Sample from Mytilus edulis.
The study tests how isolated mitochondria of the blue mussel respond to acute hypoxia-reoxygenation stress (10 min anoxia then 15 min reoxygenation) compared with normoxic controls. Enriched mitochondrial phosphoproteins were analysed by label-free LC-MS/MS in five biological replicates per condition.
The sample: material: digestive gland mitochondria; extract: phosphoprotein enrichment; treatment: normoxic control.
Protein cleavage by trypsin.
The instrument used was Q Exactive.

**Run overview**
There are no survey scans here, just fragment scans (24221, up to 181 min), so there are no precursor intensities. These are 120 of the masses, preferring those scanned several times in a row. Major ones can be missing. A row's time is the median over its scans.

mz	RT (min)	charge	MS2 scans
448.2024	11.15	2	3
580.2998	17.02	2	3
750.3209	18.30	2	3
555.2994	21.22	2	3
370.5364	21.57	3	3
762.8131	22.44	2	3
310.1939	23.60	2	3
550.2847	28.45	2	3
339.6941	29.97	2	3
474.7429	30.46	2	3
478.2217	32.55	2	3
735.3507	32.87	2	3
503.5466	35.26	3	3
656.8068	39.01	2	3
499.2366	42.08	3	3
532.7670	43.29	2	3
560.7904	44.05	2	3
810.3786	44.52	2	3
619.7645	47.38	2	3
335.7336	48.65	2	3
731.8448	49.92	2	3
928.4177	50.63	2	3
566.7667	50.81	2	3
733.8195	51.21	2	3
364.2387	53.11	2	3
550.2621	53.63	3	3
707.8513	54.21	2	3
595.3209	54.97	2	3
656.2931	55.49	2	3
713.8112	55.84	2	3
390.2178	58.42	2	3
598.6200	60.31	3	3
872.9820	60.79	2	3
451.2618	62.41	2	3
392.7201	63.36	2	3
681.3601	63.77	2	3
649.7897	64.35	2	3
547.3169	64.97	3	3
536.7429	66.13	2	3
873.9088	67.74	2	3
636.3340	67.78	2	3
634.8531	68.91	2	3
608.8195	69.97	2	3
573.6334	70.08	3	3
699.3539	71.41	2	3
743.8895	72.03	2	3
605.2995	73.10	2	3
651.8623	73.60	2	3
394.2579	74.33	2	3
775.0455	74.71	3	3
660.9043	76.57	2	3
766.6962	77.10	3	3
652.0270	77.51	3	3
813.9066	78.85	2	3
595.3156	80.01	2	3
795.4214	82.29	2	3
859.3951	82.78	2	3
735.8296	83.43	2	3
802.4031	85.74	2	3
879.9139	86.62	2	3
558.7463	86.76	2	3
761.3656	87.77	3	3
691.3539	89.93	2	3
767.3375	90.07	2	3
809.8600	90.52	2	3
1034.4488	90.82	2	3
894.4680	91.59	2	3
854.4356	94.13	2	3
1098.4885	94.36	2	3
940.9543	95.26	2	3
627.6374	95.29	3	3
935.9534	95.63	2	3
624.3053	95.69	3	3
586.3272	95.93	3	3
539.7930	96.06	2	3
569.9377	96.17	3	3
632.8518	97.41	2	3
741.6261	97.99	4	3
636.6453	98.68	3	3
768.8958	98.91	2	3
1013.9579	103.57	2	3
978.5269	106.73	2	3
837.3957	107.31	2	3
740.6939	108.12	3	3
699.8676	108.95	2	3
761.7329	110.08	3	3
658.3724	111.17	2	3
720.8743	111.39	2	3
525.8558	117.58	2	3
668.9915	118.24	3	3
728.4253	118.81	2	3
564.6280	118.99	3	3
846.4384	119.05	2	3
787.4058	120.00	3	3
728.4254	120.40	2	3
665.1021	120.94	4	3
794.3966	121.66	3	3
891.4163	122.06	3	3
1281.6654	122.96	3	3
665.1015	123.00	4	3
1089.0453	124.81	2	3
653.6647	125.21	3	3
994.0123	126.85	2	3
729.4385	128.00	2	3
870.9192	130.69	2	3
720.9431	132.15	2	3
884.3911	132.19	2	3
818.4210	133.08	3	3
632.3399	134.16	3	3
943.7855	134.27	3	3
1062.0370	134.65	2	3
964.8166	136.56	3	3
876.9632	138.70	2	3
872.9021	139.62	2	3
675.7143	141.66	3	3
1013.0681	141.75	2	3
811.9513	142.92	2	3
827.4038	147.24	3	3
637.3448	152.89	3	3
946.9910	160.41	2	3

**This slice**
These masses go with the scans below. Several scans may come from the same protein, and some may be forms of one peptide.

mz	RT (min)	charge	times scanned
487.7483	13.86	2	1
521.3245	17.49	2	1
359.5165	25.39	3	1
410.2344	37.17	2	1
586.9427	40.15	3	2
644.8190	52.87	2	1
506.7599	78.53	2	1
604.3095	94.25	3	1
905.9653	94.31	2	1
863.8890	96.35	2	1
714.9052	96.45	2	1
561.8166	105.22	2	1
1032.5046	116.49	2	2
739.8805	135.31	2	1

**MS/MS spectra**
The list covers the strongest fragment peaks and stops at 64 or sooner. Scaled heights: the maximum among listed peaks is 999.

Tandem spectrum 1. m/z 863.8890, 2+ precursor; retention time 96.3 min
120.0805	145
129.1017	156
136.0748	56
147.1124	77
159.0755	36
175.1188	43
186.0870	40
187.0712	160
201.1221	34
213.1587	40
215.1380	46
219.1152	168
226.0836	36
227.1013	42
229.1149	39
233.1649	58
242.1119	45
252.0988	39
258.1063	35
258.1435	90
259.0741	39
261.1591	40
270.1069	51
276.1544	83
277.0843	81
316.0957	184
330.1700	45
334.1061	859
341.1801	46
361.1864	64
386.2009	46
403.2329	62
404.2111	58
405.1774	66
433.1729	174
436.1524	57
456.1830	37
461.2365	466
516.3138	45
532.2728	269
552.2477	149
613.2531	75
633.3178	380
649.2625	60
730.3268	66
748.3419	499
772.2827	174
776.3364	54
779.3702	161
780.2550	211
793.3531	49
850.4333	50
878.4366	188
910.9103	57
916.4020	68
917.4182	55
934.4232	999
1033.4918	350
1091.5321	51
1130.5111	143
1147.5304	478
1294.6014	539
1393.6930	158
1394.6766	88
Likeliest peptide: GEM(ox)VFNVWDTAGQEK
Certainty: confident, 99%
Other possibilities: none
Protein: GTP-binding nuclear protein (MEDL_1330, A0A8S3PQ10)
Annotation:
120.0805	145	imm. F
129.1017	156	y1-H2O
136.0748	56	?
147.1124	77	y1
159.0755	36	a2
175.1188	43	?
186.0870	40	int(GQ)
187.0712	160	b2
201.1221	34	?
213.1587	40	?
215.1380	46	?
219.1152	168	?
226.0836	36	?
227.1013	42	?
229.1149	39	?
233.1649	58	?
242.1119	45	?
252.0988	39	?
258.1063	35	int(QE)
258.1435	90	y2-H2O
259.0741	39	int(EM(ox)-H2O)
261.1591	40	?
270.1069	51	b3-CH4SO
276.1544	83	y2
277.0843	81	int(EM(ox))
316.0957	184	b3-H2O
330.1700	45	?
334.1061	859	b3
341.1801	46	?
361.1864	64	int(VFN)
386.2009	46	y3-H2O
403.2329	62	?
404.2111	58	y3
405.1774	66	a4
433.1729	174	b4
436.1524	57	?
456.1830	37	?
461.2365	466	y4
516.3138	45	?
532.2728	269	y5
552.2477	149	?
613.2531	75	?
633.3178	380	y6
649.2625	60	?
730.3268	66	y7-H2O
748.3419	499	y7
772.2827	174	?
776.3364	54	?
779.3702	161	?
780.2550	211	?
793.3531	49	b7
850.4333	50	?
878.4366	188	?
910.9103	57	?
916.4020	68	?
917.4182	55	?
934.4232	999	y8
1033.4918	350	y9
1091.5321	51	?
1130.5111	143	y10-NH3
1147.5304	478	y10
1294.6014	539	y11
1393.6930	158	?
1394.6766	88	?

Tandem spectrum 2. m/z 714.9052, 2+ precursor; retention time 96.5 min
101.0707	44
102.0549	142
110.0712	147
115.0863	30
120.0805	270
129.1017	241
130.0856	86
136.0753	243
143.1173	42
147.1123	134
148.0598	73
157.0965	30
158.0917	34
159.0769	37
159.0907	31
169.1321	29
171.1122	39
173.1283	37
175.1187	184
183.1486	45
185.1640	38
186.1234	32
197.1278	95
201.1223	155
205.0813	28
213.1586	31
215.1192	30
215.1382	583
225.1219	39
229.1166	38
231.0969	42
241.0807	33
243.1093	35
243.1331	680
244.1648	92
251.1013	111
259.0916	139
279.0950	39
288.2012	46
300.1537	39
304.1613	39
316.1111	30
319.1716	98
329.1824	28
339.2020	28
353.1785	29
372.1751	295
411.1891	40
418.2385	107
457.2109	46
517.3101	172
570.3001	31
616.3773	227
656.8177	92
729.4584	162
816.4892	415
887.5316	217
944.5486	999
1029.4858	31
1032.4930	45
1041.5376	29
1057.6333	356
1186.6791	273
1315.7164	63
Likeliest peptide: IEELGASLVVVGSR
Certainty: confident, 99%
Other possibilities: none
Protein: UspA domain-containing protein (MEDL_60916, A0A8S3UYX3)
Annotation:
101.0707	44	?
102.0549	142	imm. E
110.0712	147	?
115.0863	30	?
120.0805	270	?
129.1017	241	int(VG-CO)
130.0856	86	?
136.0753	243	?
143.1173	42	int(LG-CO)
147.1123	134	?
148.0598	73	?
157.0965	30	int(VG)
158.0917	34	y1-NH3
159.0769	37	int(AS)
159.0907	31	?
169.1321	29	?
171.1122	39	int(LG)
173.1283	37	int(SL-CO)
175.1187	184	y1
183.1486	45	?
185.1640	38	int(LV-CO)
186.1234	32	?
197.1278	95	?
201.1223	155	int(SL)
205.0813	28	?
213.1586	31	int(LV)
215.1192	30	?
215.1382	583	a2
225.1219	39	b2-H2O
229.1166	38	?
231.0969	42	int(EE-CO)
241.0807	33	int(EE-H2O)
243.1093	35	?
243.1331	680	b2
244.1648	92	?
251.1013	111	?
259.0916	139	int(EE)
279.0950	39	?
288.2012	46	?
300.1537	39	int(ELG)
304.1613	39	?
316.1111	30	?
319.1716	98	y3
329.1824	28	int(LGAS)
339.2020	28	?
353.1785	29	?
372.1751	295	b3
411.1891	40	?
418.2385	107	y4
457.2109	46	?
517.3101	172	y5
570.3001	31	?
616.3773	227	y6
656.8177	92	?
729.4584	162	y7
816.4892	415	y8
887.5316	217	y9
944.5486	999	y10
1029.4858	31	?
1032.4930	45	?
1041.5376	29	?
1057.6333	356	y11
1186.6791	273	y12
1315.7164	63	y13

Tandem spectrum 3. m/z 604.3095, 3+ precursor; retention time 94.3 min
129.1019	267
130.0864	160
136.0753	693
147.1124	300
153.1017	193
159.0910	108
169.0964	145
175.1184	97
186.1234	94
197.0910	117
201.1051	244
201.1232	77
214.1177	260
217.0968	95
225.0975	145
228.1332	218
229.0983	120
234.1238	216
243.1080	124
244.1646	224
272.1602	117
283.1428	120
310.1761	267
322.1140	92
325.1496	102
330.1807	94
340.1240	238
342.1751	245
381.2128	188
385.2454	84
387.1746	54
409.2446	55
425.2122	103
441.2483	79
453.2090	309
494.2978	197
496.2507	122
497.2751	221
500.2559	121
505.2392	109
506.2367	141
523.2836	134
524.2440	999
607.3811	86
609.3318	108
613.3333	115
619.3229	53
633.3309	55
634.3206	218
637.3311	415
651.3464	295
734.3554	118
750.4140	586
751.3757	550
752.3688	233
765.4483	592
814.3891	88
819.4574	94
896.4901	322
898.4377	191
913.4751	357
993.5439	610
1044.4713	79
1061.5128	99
Likeliest peptide: HSDIALNFYVQNVYK
Certainty: confident, 99%
Other possibilities: none
Protein: UspA domain-containing protein (MEDL_60916, A0A8S3UYX3)
Annotation:
129.1019	267	y1-H2O
130.0864	160	y1-NH3
136.0753	693	imm. Y
147.1124	300	y1
153.1017	193	?
159.0910	108	?
169.0964	145	?
175.1184	97	?
186.1234	94	?
197.0910	117	?
201.1051	244	?
201.1232	77	?
214.1177	260	?
217.0968	95	?
225.0975	145	b2
228.1332	218	int(LN)
229.0983	120	?
234.1238	216	?
243.1080	124	int(QN)
244.1646	224	?
272.1602	117	?
283.1428	120	?
310.1761	267	y2
322.1140	92	b3-H2O
325.1496	102	?
330.1807	94	?
340.1240	238	b3
342.1751	245	int(VQN)
381.2128	188	?
385.2454	84	?
387.1746	54	?
409.2446	55	y3
425.2122	103	a4
441.2483	79	int(VQNV)
453.2090	309	b4
494.2978	197	?
496.2507	122	a5
497.2751	221	?
500.2559	121	?
505.2392	109	int(YVQN)
506.2367	141	b5-H2O
523.2836	134	y4
524.2440	999	b5
607.3811	86	?
609.3318	108	a6
613.3333	115	?
619.3229	53	b6-H2O
633.3309	55	?
634.3206	218	y5-NH3
637.3311	415	b6
651.3464	295	y5
734.3554	118	b7-NH3
750.4140	586	y6
751.3757	550	b7
752.3688	233	?
765.4483	592	?
814.3891	88	?
819.4574	94	?
896.4901	322	?
898.4377	191	b8
913.4751	357	y7
993.5439	610	?
1044.4713	79	b9-NH3
1061.5128	99	b9
Likely co-fragmented peptide: VNPMSALLYAK (2+), giving b2 214.1177, y3 381.2128, y4 494.2978, y5 607.3811, y7 765.4483, y8 896.4901, y9 993.5439

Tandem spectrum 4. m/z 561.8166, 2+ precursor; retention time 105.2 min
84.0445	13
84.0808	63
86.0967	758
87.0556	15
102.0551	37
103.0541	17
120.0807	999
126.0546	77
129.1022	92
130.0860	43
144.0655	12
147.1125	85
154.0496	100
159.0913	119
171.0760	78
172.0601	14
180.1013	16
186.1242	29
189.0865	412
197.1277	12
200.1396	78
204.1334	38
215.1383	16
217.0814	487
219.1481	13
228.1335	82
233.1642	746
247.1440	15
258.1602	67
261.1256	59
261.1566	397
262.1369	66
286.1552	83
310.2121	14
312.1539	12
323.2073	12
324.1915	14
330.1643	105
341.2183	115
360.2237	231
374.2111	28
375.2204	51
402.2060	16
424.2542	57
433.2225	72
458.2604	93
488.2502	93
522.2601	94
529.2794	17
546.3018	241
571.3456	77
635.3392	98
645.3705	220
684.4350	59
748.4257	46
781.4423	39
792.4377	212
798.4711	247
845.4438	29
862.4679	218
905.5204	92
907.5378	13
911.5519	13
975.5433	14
Likeliest peptide: FINLLM(ox)IDK
Certainty: confident, 99%
Other possibilities: none
Protein: TRIB1_2 (MEDL_35368, A0A8S3SZ87)
Annotation:
84.0445	13	?
84.0808	63	imm. K-NH3
86.0967	758	imm. L/I
87.0556	15	imm. N
102.0551	37	?
103.0541	17	?
120.0807	999	imm. F
126.0546	77	?
129.1022	92	y1-H2O
130.0860	43	y1-NH3
144.0655	12	?
147.1125	85	y1
154.0496	100	?
159.0913	119	?
171.0760	78	?
172.0601	14	?
180.1013	16	?
186.1242	29	?
189.0865	412	?
197.1277	12	?
200.1396	78	int(IN-CO)
204.1334	38	?
215.1383	16	?
217.0814	487	?
219.1481	13	?
228.1335	82	int(IN)
233.1642	746	a2
247.1440	15	?
258.1602	67	?
261.1256	59	int(LM(ox))
261.1566	397	b2
262.1369	66	y2
286.1552	83	?
310.2121	14	?
312.1539	12	?
323.2073	12	?
324.1915	14	?
330.1643	105	?
341.2183	115	int(INL)
360.2237	231	?
374.2111	28	int(LLM(ox))
375.2204	51	y3
402.2060	16	?
424.2542	57	?
433.2225	72	?
458.2604	93	y4-CH4SO
488.2502	93	int(NLLM(ox))
522.2601	94	y4
529.2794	17	?
546.3018	241	?
571.3456	77	y5-CH4SO
635.3392	98	y5
645.3705	220	?
684.4350	59	?
748.4257	46	y6
781.4423	39	?
792.4377	212	?
798.4711	247	y7-CH4SO
845.4438	29	y7-NH3
862.4679	218	y7
905.5204	92	?
907.5378	13	?
911.5519	13	y8-CH4SO
975.5433	14	y8

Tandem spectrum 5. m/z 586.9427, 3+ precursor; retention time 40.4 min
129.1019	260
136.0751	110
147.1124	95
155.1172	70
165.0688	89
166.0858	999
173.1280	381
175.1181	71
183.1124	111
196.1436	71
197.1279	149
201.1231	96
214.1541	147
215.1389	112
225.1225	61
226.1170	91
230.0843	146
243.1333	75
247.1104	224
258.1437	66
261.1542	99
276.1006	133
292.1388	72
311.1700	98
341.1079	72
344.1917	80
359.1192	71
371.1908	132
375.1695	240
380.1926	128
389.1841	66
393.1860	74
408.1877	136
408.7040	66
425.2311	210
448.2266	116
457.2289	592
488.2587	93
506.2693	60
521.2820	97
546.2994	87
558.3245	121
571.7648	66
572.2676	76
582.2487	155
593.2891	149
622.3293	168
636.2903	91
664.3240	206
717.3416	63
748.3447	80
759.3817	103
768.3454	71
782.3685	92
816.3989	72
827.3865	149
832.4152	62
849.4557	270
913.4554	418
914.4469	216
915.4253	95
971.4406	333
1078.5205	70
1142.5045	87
Likeliest peptide: VM(ox)QLEGGDPGHTIM(ox)NK
Certainty: confident, 99%
Other possibilities: none
Protein: UspA domain-containing protein (MEDL_60916, A0A8S3UYX3)
Annotation:
129.1019	260	y1-H2O
136.0751	110	?
147.1124	95	y1
155.1172	70	?
165.0688	89	?
166.0858	999	?
173.1280	381	?
175.1181	71	?
183.1124	111	b2-CH4SO
196.1436	71	?
197.1279	149	?
201.1231	96	?
214.1541	147	?
215.1389	112	?
225.1225	61	?
226.1170	91	?
230.0843	146	?
243.1333	75	?
247.1104	224	b2
258.1437	66	?
261.1542	99	y2
276.1006	133	?
292.1388	72	int(PGH)
311.1700	98	b3-CH4SO
341.1079	72	?
344.1917	80	y3-CH4SO
359.1192	71	int(EGGD)
371.1908	132	y6-H2O^2
375.1695	240	b3
380.1926	128	y6^2
389.1841	66	int(M(ox)QL)
393.1860	74	int(PGHT)
408.1877	136	y3
408.7040	66	y7^2
425.2311	210	y8-CH4SO^2
448.2266	116	y8-H2O^2
457.2289	592	y8^2
488.2587	93	b4
506.2693	60	int(PGHTI)
521.2820	97	y4
546.2994	87	?
558.3245	121	y5-CH4SO
571.7648	66	y11^2
572.2676	76	y11^2 M+1
582.2487	155	?
593.2891	149	?
622.3293	168	y5
636.2903	91	y12^2
664.3240	206	?
717.3416	63	?
748.3447	80	y14-NH3^2
759.3817	103	y6
768.3454	71	?
782.3685	92	b8-CH4SO
816.3989	72	y7
827.3865	149	?
832.4152	62	?
849.4557	270	y8-CH4SO
913.4554	418	y8
914.4469	216	?
915.4253	95	?
971.4406	333	?
1078.5205	70	y11-CH4SO
1142.5045	87	y11

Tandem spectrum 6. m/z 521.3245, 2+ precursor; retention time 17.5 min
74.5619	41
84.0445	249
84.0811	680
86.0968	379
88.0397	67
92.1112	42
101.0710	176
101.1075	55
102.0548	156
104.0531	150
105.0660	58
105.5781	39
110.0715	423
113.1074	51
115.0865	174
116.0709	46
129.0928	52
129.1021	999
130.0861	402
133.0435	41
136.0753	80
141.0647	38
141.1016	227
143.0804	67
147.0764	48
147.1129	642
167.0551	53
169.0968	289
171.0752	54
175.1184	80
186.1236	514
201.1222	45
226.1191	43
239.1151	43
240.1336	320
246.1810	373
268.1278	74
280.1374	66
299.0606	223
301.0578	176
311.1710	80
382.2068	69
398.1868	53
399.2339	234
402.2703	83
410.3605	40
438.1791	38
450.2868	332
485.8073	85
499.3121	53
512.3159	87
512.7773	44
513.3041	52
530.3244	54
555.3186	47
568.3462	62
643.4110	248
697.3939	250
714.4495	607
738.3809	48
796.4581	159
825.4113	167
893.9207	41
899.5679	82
Likeliest peptide: AAK(cam)ALQGVVK
Certainty: fairly confident, 90%
Other possibilities: none
Protein: PDIA6 (MEDL_3784, A0A8S3Q0E7)
Annotation:
74.5619	41	?
84.0445	249	imm. Q-NH3
84.0811	680	imm. K-NH3
86.0968	379	imm. L/I
88.0397	67	?
92.1112	42	?
101.0710	176	imm. Q
101.1075	55	imm. K
102.0548	156	?
104.0531	150	?
105.0660	58	?
105.5781	39	?
110.0715	423	?
113.1074	51	?
115.0865	174	a2
116.0709	46	?
129.0928	52	?
129.1021	999	y1-H2O
130.0861	402	y1-NH3
133.0435	41	?
136.0753	80	?
141.0647	38	?
141.1016	227	?
143.0804	67	b2
147.0764	48	?
147.1129	642	y1
167.0551	53	?
169.0968	289	?
171.0752	54	?
175.1184	80	?
186.1236	514	?
201.1222	45	?
226.1191	43	?
239.1151	43	?
240.1336	320	?
246.1810	373	y2
268.1278	74	?
280.1374	66	?
299.0606	223	?
301.0578	176	?
311.1710	80	b3-NH3
382.2068	69	b4-NH3
398.1868	53	?
399.2339	234	b4
402.2703	83	y4
410.3605	40	?
438.1791	38	?
450.2868	332	y8^2
485.8073	85	y9^2
499.3121	53	?
512.3159	87	b5
512.7773	44	?
513.3041	52	y5-NH3
530.3244	54	y5
555.3186	47	?
568.3462	62	?
643.4110	248	y6
697.3939	250	b7
714.4495	607	y7
738.3809	48	?
796.4581	159	b8
825.4113	167	?
893.9207	41	?
899.5679	82	y8

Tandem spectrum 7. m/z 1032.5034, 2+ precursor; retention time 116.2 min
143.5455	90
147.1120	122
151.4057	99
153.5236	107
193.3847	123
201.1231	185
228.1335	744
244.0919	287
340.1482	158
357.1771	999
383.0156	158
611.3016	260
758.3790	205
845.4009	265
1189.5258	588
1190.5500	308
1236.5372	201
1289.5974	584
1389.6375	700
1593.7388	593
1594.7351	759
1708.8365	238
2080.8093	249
Likeliest peptide: no reliable match

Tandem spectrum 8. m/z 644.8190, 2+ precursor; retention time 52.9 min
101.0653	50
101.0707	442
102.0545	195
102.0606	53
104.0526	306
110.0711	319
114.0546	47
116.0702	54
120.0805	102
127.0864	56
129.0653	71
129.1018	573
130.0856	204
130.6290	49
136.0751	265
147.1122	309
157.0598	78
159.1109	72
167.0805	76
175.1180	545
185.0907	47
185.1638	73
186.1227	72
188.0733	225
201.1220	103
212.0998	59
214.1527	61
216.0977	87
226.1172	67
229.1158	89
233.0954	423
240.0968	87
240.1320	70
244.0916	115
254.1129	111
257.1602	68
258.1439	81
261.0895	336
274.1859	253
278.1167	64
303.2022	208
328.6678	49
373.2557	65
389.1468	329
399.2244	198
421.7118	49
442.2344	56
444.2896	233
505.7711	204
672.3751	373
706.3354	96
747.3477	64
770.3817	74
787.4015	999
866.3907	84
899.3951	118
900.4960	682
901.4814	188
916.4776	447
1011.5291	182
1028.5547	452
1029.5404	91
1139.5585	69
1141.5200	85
Likeliest peptide: MEQLDNNAVVR
Certainty: tentative, 50%
Other possibilities: MEQIDNNAVVR [tentative, 50%]
Mass alone cannot separate the I and L versions.
Protein: Ig-like domain-containing protein (MEDL_67674, A0A8S3VQH2)
Annotation under the best match:
101.0653	50	?
101.0707	442	imm. Q
102.0545	195	imm. E
102.0606	53	?
104.0526	306	imm. M
110.0711	319	?
114.0546	47	?
116.0702	54	?
120.0805	102	?
127.0864	56	?
129.0653	71	?
129.1018	573	?
130.0856	204	?
130.6290	49	?
136.0751	265	?
147.1122	309	?
157.0598	78	?
159.1109	72	?
167.0805	76	?
175.1180	545	y1
185.0907	47	?
185.1638	73	?
186.1227	72	?
188.0733	225	?
201.1220	103	int(LD-CO)
212.0998	59	?
214.1527	61	?
216.0977	87	?
226.1172	67	?
229.1158	89	int(LD)
233.0954	423	a2
240.0968	87	?
240.1320	70	?
244.0916	115	?
254.1129	111	?
257.1602	68	y2-NH3
258.1439	81	?
261.0895	336	b2
274.1859	253	y2
278.1167	64	?
303.2022	208	?
328.6678	49	?
373.2557	65	y3
389.1468	329	b3
399.2244	198	?
421.7118	49	?
442.2344	56	y8-NH3^2
444.2896	233	y4
505.7711	204	y9-H2O^2
672.3751	373	y6
706.3354	96	?
747.3477	64	?
770.3817	74	y7-NH3
787.4015	999	y7
866.3907	84	?
899.3951	118	?
900.4960	682	?
901.4814	188	?
916.4776	447	?
1011.5291	182	?
1028.5547	452	?
1029.5404	91	?
1139.5585	69	?
1141.5200	85	?

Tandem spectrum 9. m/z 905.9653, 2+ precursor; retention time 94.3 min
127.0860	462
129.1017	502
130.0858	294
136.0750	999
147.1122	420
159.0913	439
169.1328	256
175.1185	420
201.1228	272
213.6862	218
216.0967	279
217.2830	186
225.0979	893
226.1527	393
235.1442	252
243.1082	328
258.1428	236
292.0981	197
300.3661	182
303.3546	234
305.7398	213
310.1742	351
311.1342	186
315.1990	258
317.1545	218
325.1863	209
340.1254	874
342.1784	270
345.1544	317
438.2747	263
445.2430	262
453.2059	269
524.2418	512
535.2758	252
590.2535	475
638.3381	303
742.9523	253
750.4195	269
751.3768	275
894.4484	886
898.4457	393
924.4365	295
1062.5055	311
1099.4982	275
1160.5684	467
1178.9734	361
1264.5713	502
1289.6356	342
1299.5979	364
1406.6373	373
Same neutral mass as scan 3, at another charge and at about the same time. Shared peaks include that scan's b3, b4, b5, b7, b8, y1, y2 and y6.
Likeliest peptide: HSDIALNFYVQNVYK
Certainty: fairly confident, 90%
Other possibilities: none
Protein: UspA domain-containing protein (MEDL_60916, A0A8S3UYX3)
Annotation:
127.0860	462	?
129.1017	502	y1-H2O
130.0858	294	y1-NH3
136.0750	999	imm. Y
147.1122	420	y1
159.0913	439	?
169.1328	256	?
175.1185	420	?
201.1228	272	?
213.6862	218	?
216.0967	279	?
217.2830	186	?
225.0979	893	b2
226.1527	393	?
235.1442	252	?
243.1082	328	?
258.1428	236	?
292.0981	197	?
300.3661	182	?
303.3546	234	?
305.7398	213	?
310.1742	351	y2
311.1342	186	?
315.1990	258	?
317.1545	218	?
325.1863	209	?
340.1254	874	b3
342.1784	270	int(VQN)
345.1544	317	?
438.2747	263	?
445.2430	262	?
453.2059	269	b4
524.2418	512	b5
535.2758	252	?
590.2535	475	?
638.3381	303	?
742.9523	253	?
750.4195	269	y6
751.3768	275	b7
894.4484	886	?
898.4457	393	b8
924.4365	295	?
1062.5055	311	?
1099.4982	275	?
1160.5684	467	b10
1178.9734	361	?
1264.5713	502	?
1289.6356	342	?
1299.5979	364	?
1406.6373	373	?

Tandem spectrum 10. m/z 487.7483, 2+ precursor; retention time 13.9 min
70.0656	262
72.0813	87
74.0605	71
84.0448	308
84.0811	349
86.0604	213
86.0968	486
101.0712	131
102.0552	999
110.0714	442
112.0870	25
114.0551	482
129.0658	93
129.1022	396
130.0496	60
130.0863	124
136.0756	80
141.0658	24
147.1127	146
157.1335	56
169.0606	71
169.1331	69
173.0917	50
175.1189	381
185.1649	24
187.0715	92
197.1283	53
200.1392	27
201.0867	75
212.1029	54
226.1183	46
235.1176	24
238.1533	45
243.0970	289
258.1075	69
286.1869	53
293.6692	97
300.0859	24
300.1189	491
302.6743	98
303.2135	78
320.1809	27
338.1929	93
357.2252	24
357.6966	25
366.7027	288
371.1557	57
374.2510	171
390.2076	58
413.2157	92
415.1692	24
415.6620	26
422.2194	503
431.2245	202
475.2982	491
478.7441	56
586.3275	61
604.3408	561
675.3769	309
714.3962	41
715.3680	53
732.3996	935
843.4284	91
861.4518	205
Likeliest peptide: (ac)-AEGAETAKR
Certainty: confident, 99%
Other possibilities: none
Protein: UspA domain-containing protein (MEDL_60916, A0A8S3UYX3)
Annotation:
70.0656	262	?
72.0813	87	?
74.0605	71	imm. T
84.0448	308	imm. E-H2O
84.0811	349	imm. K-NH3
86.0604	213	a1
86.0968	486	?
101.0712	131	int(GA-CO)
102.0552	999	imm. E
110.0714	442	?
112.0870	25	imm. R-NH3
114.0551	482	b1
129.0658	93	int(GA)
129.1022	396	?
130.0496	60	?
130.0863	124	?
136.0756	80	?
141.0658	24	?
147.1127	146	?
157.1335	56	?
169.0606	71	int(EG-H2O)
169.1331	69	?
173.0917	50	int(TA)
175.1189	381	y1
185.1649	24	?
187.0715	92	int(EG)
197.1283	53	?
200.1392	27	int(AK)
201.0867	75	int(AE)
212.1029	54	?
226.1183	46	?
235.1176	24	?
238.1533	45	y4^2
243.0970	289	b2
258.1075	69	int(EGA)
286.1869	53	y2-NH3
293.6692	97	y5-H2O^2
300.0859	24	?
300.1189	491	b3
302.6743	98	y5^2
303.2135	78	y2
320.1809	27	?
338.1929	93	y6^2
357.2252	24	y3-NH3
357.6966	25	y7-H2O^2
366.7027	288	y7^2
371.1557	57	b4
374.2510	171	y3
390.2076	58	?
413.2157	92	?
415.1692	24	?
415.6620	26	?
422.2194	503	y8-H2O^2
431.2245	202	y8^2
475.2982	491	y4
478.7441	56	prec-H2O^2
586.3275	61	y5-H2O
604.3408	561	y5
675.3769	309	y6
714.3962	41	y7-H2O
715.3680	53	y7-NH3
732.3996	935	y7
843.4284	91	y8-H2O
861.4518	205	?

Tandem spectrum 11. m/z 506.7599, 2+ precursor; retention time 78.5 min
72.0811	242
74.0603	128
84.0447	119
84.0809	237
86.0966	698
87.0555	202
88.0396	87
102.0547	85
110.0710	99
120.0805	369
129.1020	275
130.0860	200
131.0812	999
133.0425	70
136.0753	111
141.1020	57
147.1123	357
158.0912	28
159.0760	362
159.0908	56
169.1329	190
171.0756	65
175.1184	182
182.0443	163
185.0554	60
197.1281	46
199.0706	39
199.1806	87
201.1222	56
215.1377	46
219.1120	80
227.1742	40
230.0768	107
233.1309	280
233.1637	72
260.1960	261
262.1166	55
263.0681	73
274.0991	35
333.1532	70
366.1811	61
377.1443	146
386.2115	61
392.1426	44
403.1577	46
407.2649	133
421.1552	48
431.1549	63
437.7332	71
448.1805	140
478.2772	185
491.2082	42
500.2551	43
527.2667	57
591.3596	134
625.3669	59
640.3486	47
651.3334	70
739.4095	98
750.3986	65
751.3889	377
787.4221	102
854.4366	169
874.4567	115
Likeliest peptide: SADNFAFIK
Certainty: confident, 99%
Other possibilities: none
Protein: SCARB2 (MEDL_19280, A0A8S3RDH0)
Annotation:
72.0811	242	?
74.0603	128	?
84.0447	119	?
84.0809	237	imm. K-NH3
86.0966	698	imm. L/I
87.0555	202	imm. N
88.0396	87	imm. D
102.0547	85	?
110.0710	99	?
120.0805	369	imm. F
129.1020	275	y1-H2O
130.0860	200	y1-NH3
131.0812	999	a2
133.0425	70	?
136.0753	111	?
141.1020	57	?
147.1123	357	y1
158.0912	28	?
159.0760	362	b2
159.0908	56	?
169.1329	190	?
171.0756	65	?
175.1184	182	?
182.0443	163	?
185.0554	60	?
197.1281	46	?
199.0706	39	?
199.1806	87	?
201.1222	56	?
215.1377	46	?
219.1120	80	int(FA)
227.1742	40	?
230.0768	107	int(DN)
233.1309	280	?
233.1637	72	?
260.1960	261	y2
262.1166	55	int(NF)
263.0681	73	?
274.0991	35	b3
333.1532	70	int(NFA)
366.1811	61	int(FAF)
377.1443	146	int(DNF)
386.2115	61	?
392.1426	44	?
403.1577	46	?
407.2649	133	y3
421.1552	48	?
431.1549	63	?
437.7332	71	?
448.1805	140	int(ADNF)
478.2772	185	?
491.2082	42	?
500.2551	43	?
527.2667	57	?
591.3596	134	?
625.3669	59	y5
640.3486	47	?
651.3334	70	?
739.4095	98	y6
750.3986	65	?
751.3889	377	?
787.4221	102	?
854.4366	169	y7
874.4567	115	?

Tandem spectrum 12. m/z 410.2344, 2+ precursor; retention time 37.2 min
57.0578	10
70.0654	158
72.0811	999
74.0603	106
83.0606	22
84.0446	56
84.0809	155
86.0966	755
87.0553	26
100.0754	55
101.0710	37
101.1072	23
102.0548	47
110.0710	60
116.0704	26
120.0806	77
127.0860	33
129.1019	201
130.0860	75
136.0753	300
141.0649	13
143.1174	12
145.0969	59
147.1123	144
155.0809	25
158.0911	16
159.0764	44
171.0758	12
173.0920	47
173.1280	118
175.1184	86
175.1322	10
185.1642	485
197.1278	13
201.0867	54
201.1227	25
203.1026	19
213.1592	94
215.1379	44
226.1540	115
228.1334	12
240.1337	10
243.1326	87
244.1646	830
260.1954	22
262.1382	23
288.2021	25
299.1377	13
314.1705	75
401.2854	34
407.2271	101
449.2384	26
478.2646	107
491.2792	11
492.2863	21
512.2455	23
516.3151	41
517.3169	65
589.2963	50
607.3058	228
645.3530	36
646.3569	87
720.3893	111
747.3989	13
Likeliest peptide: VLEAYPK
Certainty: confident, 99%
Other possibilities: none
Protein: TRIB1_2 (MEDL_35368, A0A8S3SZ87)
Annotation:
57.0578	10	?
70.0654	158	imm. P
72.0811	999	imm. V
74.0603	106	?
83.0606	22	?
84.0446	56	imm. E-H2O
84.0809	155	imm. K-NH3
86.0966	755	imm. L/I
87.0553	26	?
100.0754	55	?
101.0710	37	?
101.1072	23	imm. K
102.0548	47	imm. E
110.0710	60	?
116.0704	26	?
120.0806	77	?
127.0860	33	?
129.1019	201	y1-H2O
130.0860	75	y1-NH3
136.0753	300	imm. Y
141.0649	13	?
143.1174	12	?
145.0969	59	?
147.1123	144	y1
155.0809	25	?
158.0911	16	?
159.0764	44	?
171.0758	12	?
173.0920	47	int(EA-CO)
173.1280	118	?
175.1184	86	?
175.1322	10	?
185.1642	485	a2
197.1278	13	?
201.0867	54	int(EA)
201.1227	25	?
203.1026	19	?
213.1592	94	b2
215.1379	44	int(LE-CO)
226.1540	115	y2-H2O
228.1334	12	?
240.1337	10	?
243.1326	87	int(LE)
244.1646	830	y2
260.1954	22	?
262.1382	23	?
288.2021	25	?
299.1377	13	?
314.1705	75	int(LEA)
401.2854	34	?
407.2271	101	y3
449.2384	26	?
478.2646	107	y4
491.2792	11	?
492.2863	21	?
512.2455	23	?
516.3151	41	?
517.3169	65	?
589.2963	50	y5-H2O
607.3058	228	y5
645.3530	36	?
646.3569	87	?
720.3893	111	y6
747.3989	13	?

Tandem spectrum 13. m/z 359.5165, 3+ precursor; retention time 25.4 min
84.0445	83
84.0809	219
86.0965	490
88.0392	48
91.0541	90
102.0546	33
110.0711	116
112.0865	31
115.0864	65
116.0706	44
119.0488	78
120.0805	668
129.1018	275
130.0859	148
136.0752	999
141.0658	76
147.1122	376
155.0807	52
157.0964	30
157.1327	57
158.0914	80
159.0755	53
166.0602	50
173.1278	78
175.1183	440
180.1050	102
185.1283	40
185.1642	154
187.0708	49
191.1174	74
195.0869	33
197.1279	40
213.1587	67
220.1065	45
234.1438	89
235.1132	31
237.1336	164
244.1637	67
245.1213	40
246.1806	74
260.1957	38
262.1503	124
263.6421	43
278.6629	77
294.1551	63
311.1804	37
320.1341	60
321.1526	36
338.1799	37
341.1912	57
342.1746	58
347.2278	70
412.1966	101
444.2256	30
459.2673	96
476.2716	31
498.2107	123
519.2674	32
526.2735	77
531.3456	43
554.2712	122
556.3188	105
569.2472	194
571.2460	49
Likeliest peptide: no reliable match

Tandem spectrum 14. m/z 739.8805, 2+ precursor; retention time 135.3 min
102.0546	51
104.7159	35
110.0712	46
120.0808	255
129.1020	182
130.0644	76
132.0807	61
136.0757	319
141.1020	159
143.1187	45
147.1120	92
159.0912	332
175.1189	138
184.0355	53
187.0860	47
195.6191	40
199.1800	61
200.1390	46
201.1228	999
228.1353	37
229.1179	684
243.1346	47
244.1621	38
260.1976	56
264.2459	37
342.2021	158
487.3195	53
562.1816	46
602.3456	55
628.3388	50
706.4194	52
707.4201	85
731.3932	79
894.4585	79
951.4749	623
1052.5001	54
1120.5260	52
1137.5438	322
Likeliest peptide: DILWGYEDNLLK
Certainty: confident, 99%
Other possibilities: none
Protein: SCARB2 (MEDL_19280, A0A8S3RDH0)
Annotation:
102.0546	51	imm. E
104.7159	35	?
110.0712	46	?
120.0808	255	?
129.1020	182	y1-H2O
130.0644	76	?
132.0807	61	?
136.0757	319	imm. Y
141.1020	159	?
143.1187	45	?
147.1120	92	y1
159.0912	332	imm. W
175.1189	138	?
184.0355	53	?
187.0860	47	?
195.6191	40	?
199.1800	61	?
200.1390	46	int(NL-CO)
201.1228	999	a2
228.1353	37	int(NL)
229.1179	684	b2
243.1346	47	?
244.1621	38	?
260.1976	56	y2
264.2459	37	?
342.2021	158	b3
487.3195	53	y4
562.1816	46	?
602.3456	55	y5
628.3388	50	?
706.4194	52	?
707.4201	85	?
731.3932	79	y6
894.4585	79	y7
951.4749	623	y8
1052.5001	54	?
1120.5260	52	y9-NH3
1137.5438	322	y9

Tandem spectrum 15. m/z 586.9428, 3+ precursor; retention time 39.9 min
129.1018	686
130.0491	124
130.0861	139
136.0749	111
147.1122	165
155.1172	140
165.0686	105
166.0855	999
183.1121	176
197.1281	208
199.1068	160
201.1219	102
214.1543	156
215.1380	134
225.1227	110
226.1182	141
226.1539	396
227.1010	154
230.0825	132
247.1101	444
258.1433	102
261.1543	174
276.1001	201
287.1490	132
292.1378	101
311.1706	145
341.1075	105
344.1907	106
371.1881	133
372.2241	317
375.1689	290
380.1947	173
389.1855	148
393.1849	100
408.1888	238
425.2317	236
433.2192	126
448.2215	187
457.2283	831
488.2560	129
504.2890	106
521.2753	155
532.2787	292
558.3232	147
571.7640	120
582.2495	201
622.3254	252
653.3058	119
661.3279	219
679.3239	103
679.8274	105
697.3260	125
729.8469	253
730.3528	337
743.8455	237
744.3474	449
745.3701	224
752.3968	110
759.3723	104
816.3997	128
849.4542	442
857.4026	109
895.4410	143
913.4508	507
The same precursor as scan 5. Recurring here: that scan's y4, y5, y6, y6^2, y7, y8, y8^2 and y11^2.
Likeliest peptide: VM(ox)QLEGGDPGHTIM(ox)NK
Certainty: confident, 99%
Other possibilities: none
Protein: UspA domain-containing protein (MEDL_60916, A0A8S3UYX3)
Annotation:
129.1018	686	y1-H2O
130.0491	124	?
130.0861	139	y1-NH3
136.0749	111	?
147.1122	165	y1
155.1172	140	?
165.0686	105	?
166.0855	999	?
183.1121	176	b2-CH4SO
197.1281	208	?
199.1068	160	?
201.1219	102	?
214.1543	156	?
215.1380	134	?
225.1227	110	?
226.1182	141	?
226.1539	396	?
227.1010	154	?
230.0825	132	?
247.1101	444	b2
258.1433	102	?
261.1543	174	y2
276.1001	201	?
287.1490	132	?
292.1378	101	int(PGH)
311.1706	145	b3-CH4SO
341.1075	105	?
344.1907	106	y3-CH4SO
371.1881	133	y6-H2O^2
372.2241	317	?
375.1689	290	b3
380.1947	173	y6^2
389.1855	148	int(M(ox)QL)
393.1849	100	int(PGHT)
408.1888	238	y3
425.2317	236	y8-CH4SO^2
433.2192	126	?
448.2215	187	y8-H2O^2
457.2283	831	y8^2
488.2560	129	b4
504.2890	106	?
521.2753	155	y4
532.2787	292	?
558.3232	147	y5-CH4SO
571.7640	120	y11^2
582.2495	201	?
622.3254	252	y5
653.3058	119	int(PGHTIM(ox))
661.3279	219	?
679.3239	103	?
679.8274	105	?
697.3260	125	?
729.8469	253	?
730.3528	337	?
743.8455	237	?
744.3474	449	?
745.3701	224	?
752.3968	110	y7-CH4SO
759.3723	104	y6
816.3997	128	y7
849.4542	442	y8-CH4SO
857.4026	109	?
895.4410	143	y8-H2O
913.4508	507	y8

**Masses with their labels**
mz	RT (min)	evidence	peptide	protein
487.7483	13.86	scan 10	(ac)-AEGAETAKR	UspA domain-containing protein (A0A8S3UYX3)
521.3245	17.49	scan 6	AAK(cam)ALQGVVK	PDIA6 (A0A8S3Q0E7)
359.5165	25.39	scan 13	unassigned	-
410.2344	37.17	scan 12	VLEAYPK	TRIB1_2 (A0A8S3SZ87)
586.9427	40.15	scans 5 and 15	VM(ox)QLEGGDPGHTIM(ox)NK	UspA domain-containing protein (A0A8S3UYX3)
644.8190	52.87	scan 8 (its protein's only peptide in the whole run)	MEQLDNNAVVR (I or L uncertain)	Ig-like domain-containing protein (A0A8S3VQH2) (rests on one peptide)
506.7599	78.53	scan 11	SADNFAFIK	SCARB2 (A0A8S3RDH0)
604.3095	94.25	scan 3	HSDIALNFYVQNVYK	UspA domain-containing protein (A0A8S3UYX3)
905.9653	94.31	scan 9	HSDIALNFYVQNVYK	UspA domain-containing protein (A0A8S3UYX3)
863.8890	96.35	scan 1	GEM(ox)VFNVWDTAGQEK	GTP-binding nuclear protein (A0A8S3PQ10)
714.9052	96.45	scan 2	IEELGASLVVVGSR	UspA domain-containing protein (A0A8S3UYX3)
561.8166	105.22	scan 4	FINLLM(ox)IDK	TRIB1_2 (A0A8S3SZ87)
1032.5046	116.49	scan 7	unassigned	-
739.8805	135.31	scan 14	DILWGYEDNLLK	SCARB2 (A0A8S3RDH0)

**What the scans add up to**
- Scans 2, 3, 5, 9, 10 and 15: 4 peptides of UspA domain-containing protein (MEDL_60916, A0A8S3UYX3). These scans cover residues 2-10, 21-35 and 97-126 of its 156 residues.
- Scans 4 and 12: 2 peptides of TRIB1_2 (MEDL_35368, A0A8S3SZ87). These scans cover residues 446-454 and 551-557 of its 645 residues.
- Scans 11 and 14: 2 peptides of SCARB2 (MEDL_19280, A0A8S3RDH0). These scans cover residues 158-169 and 210-218 of its 480 residues.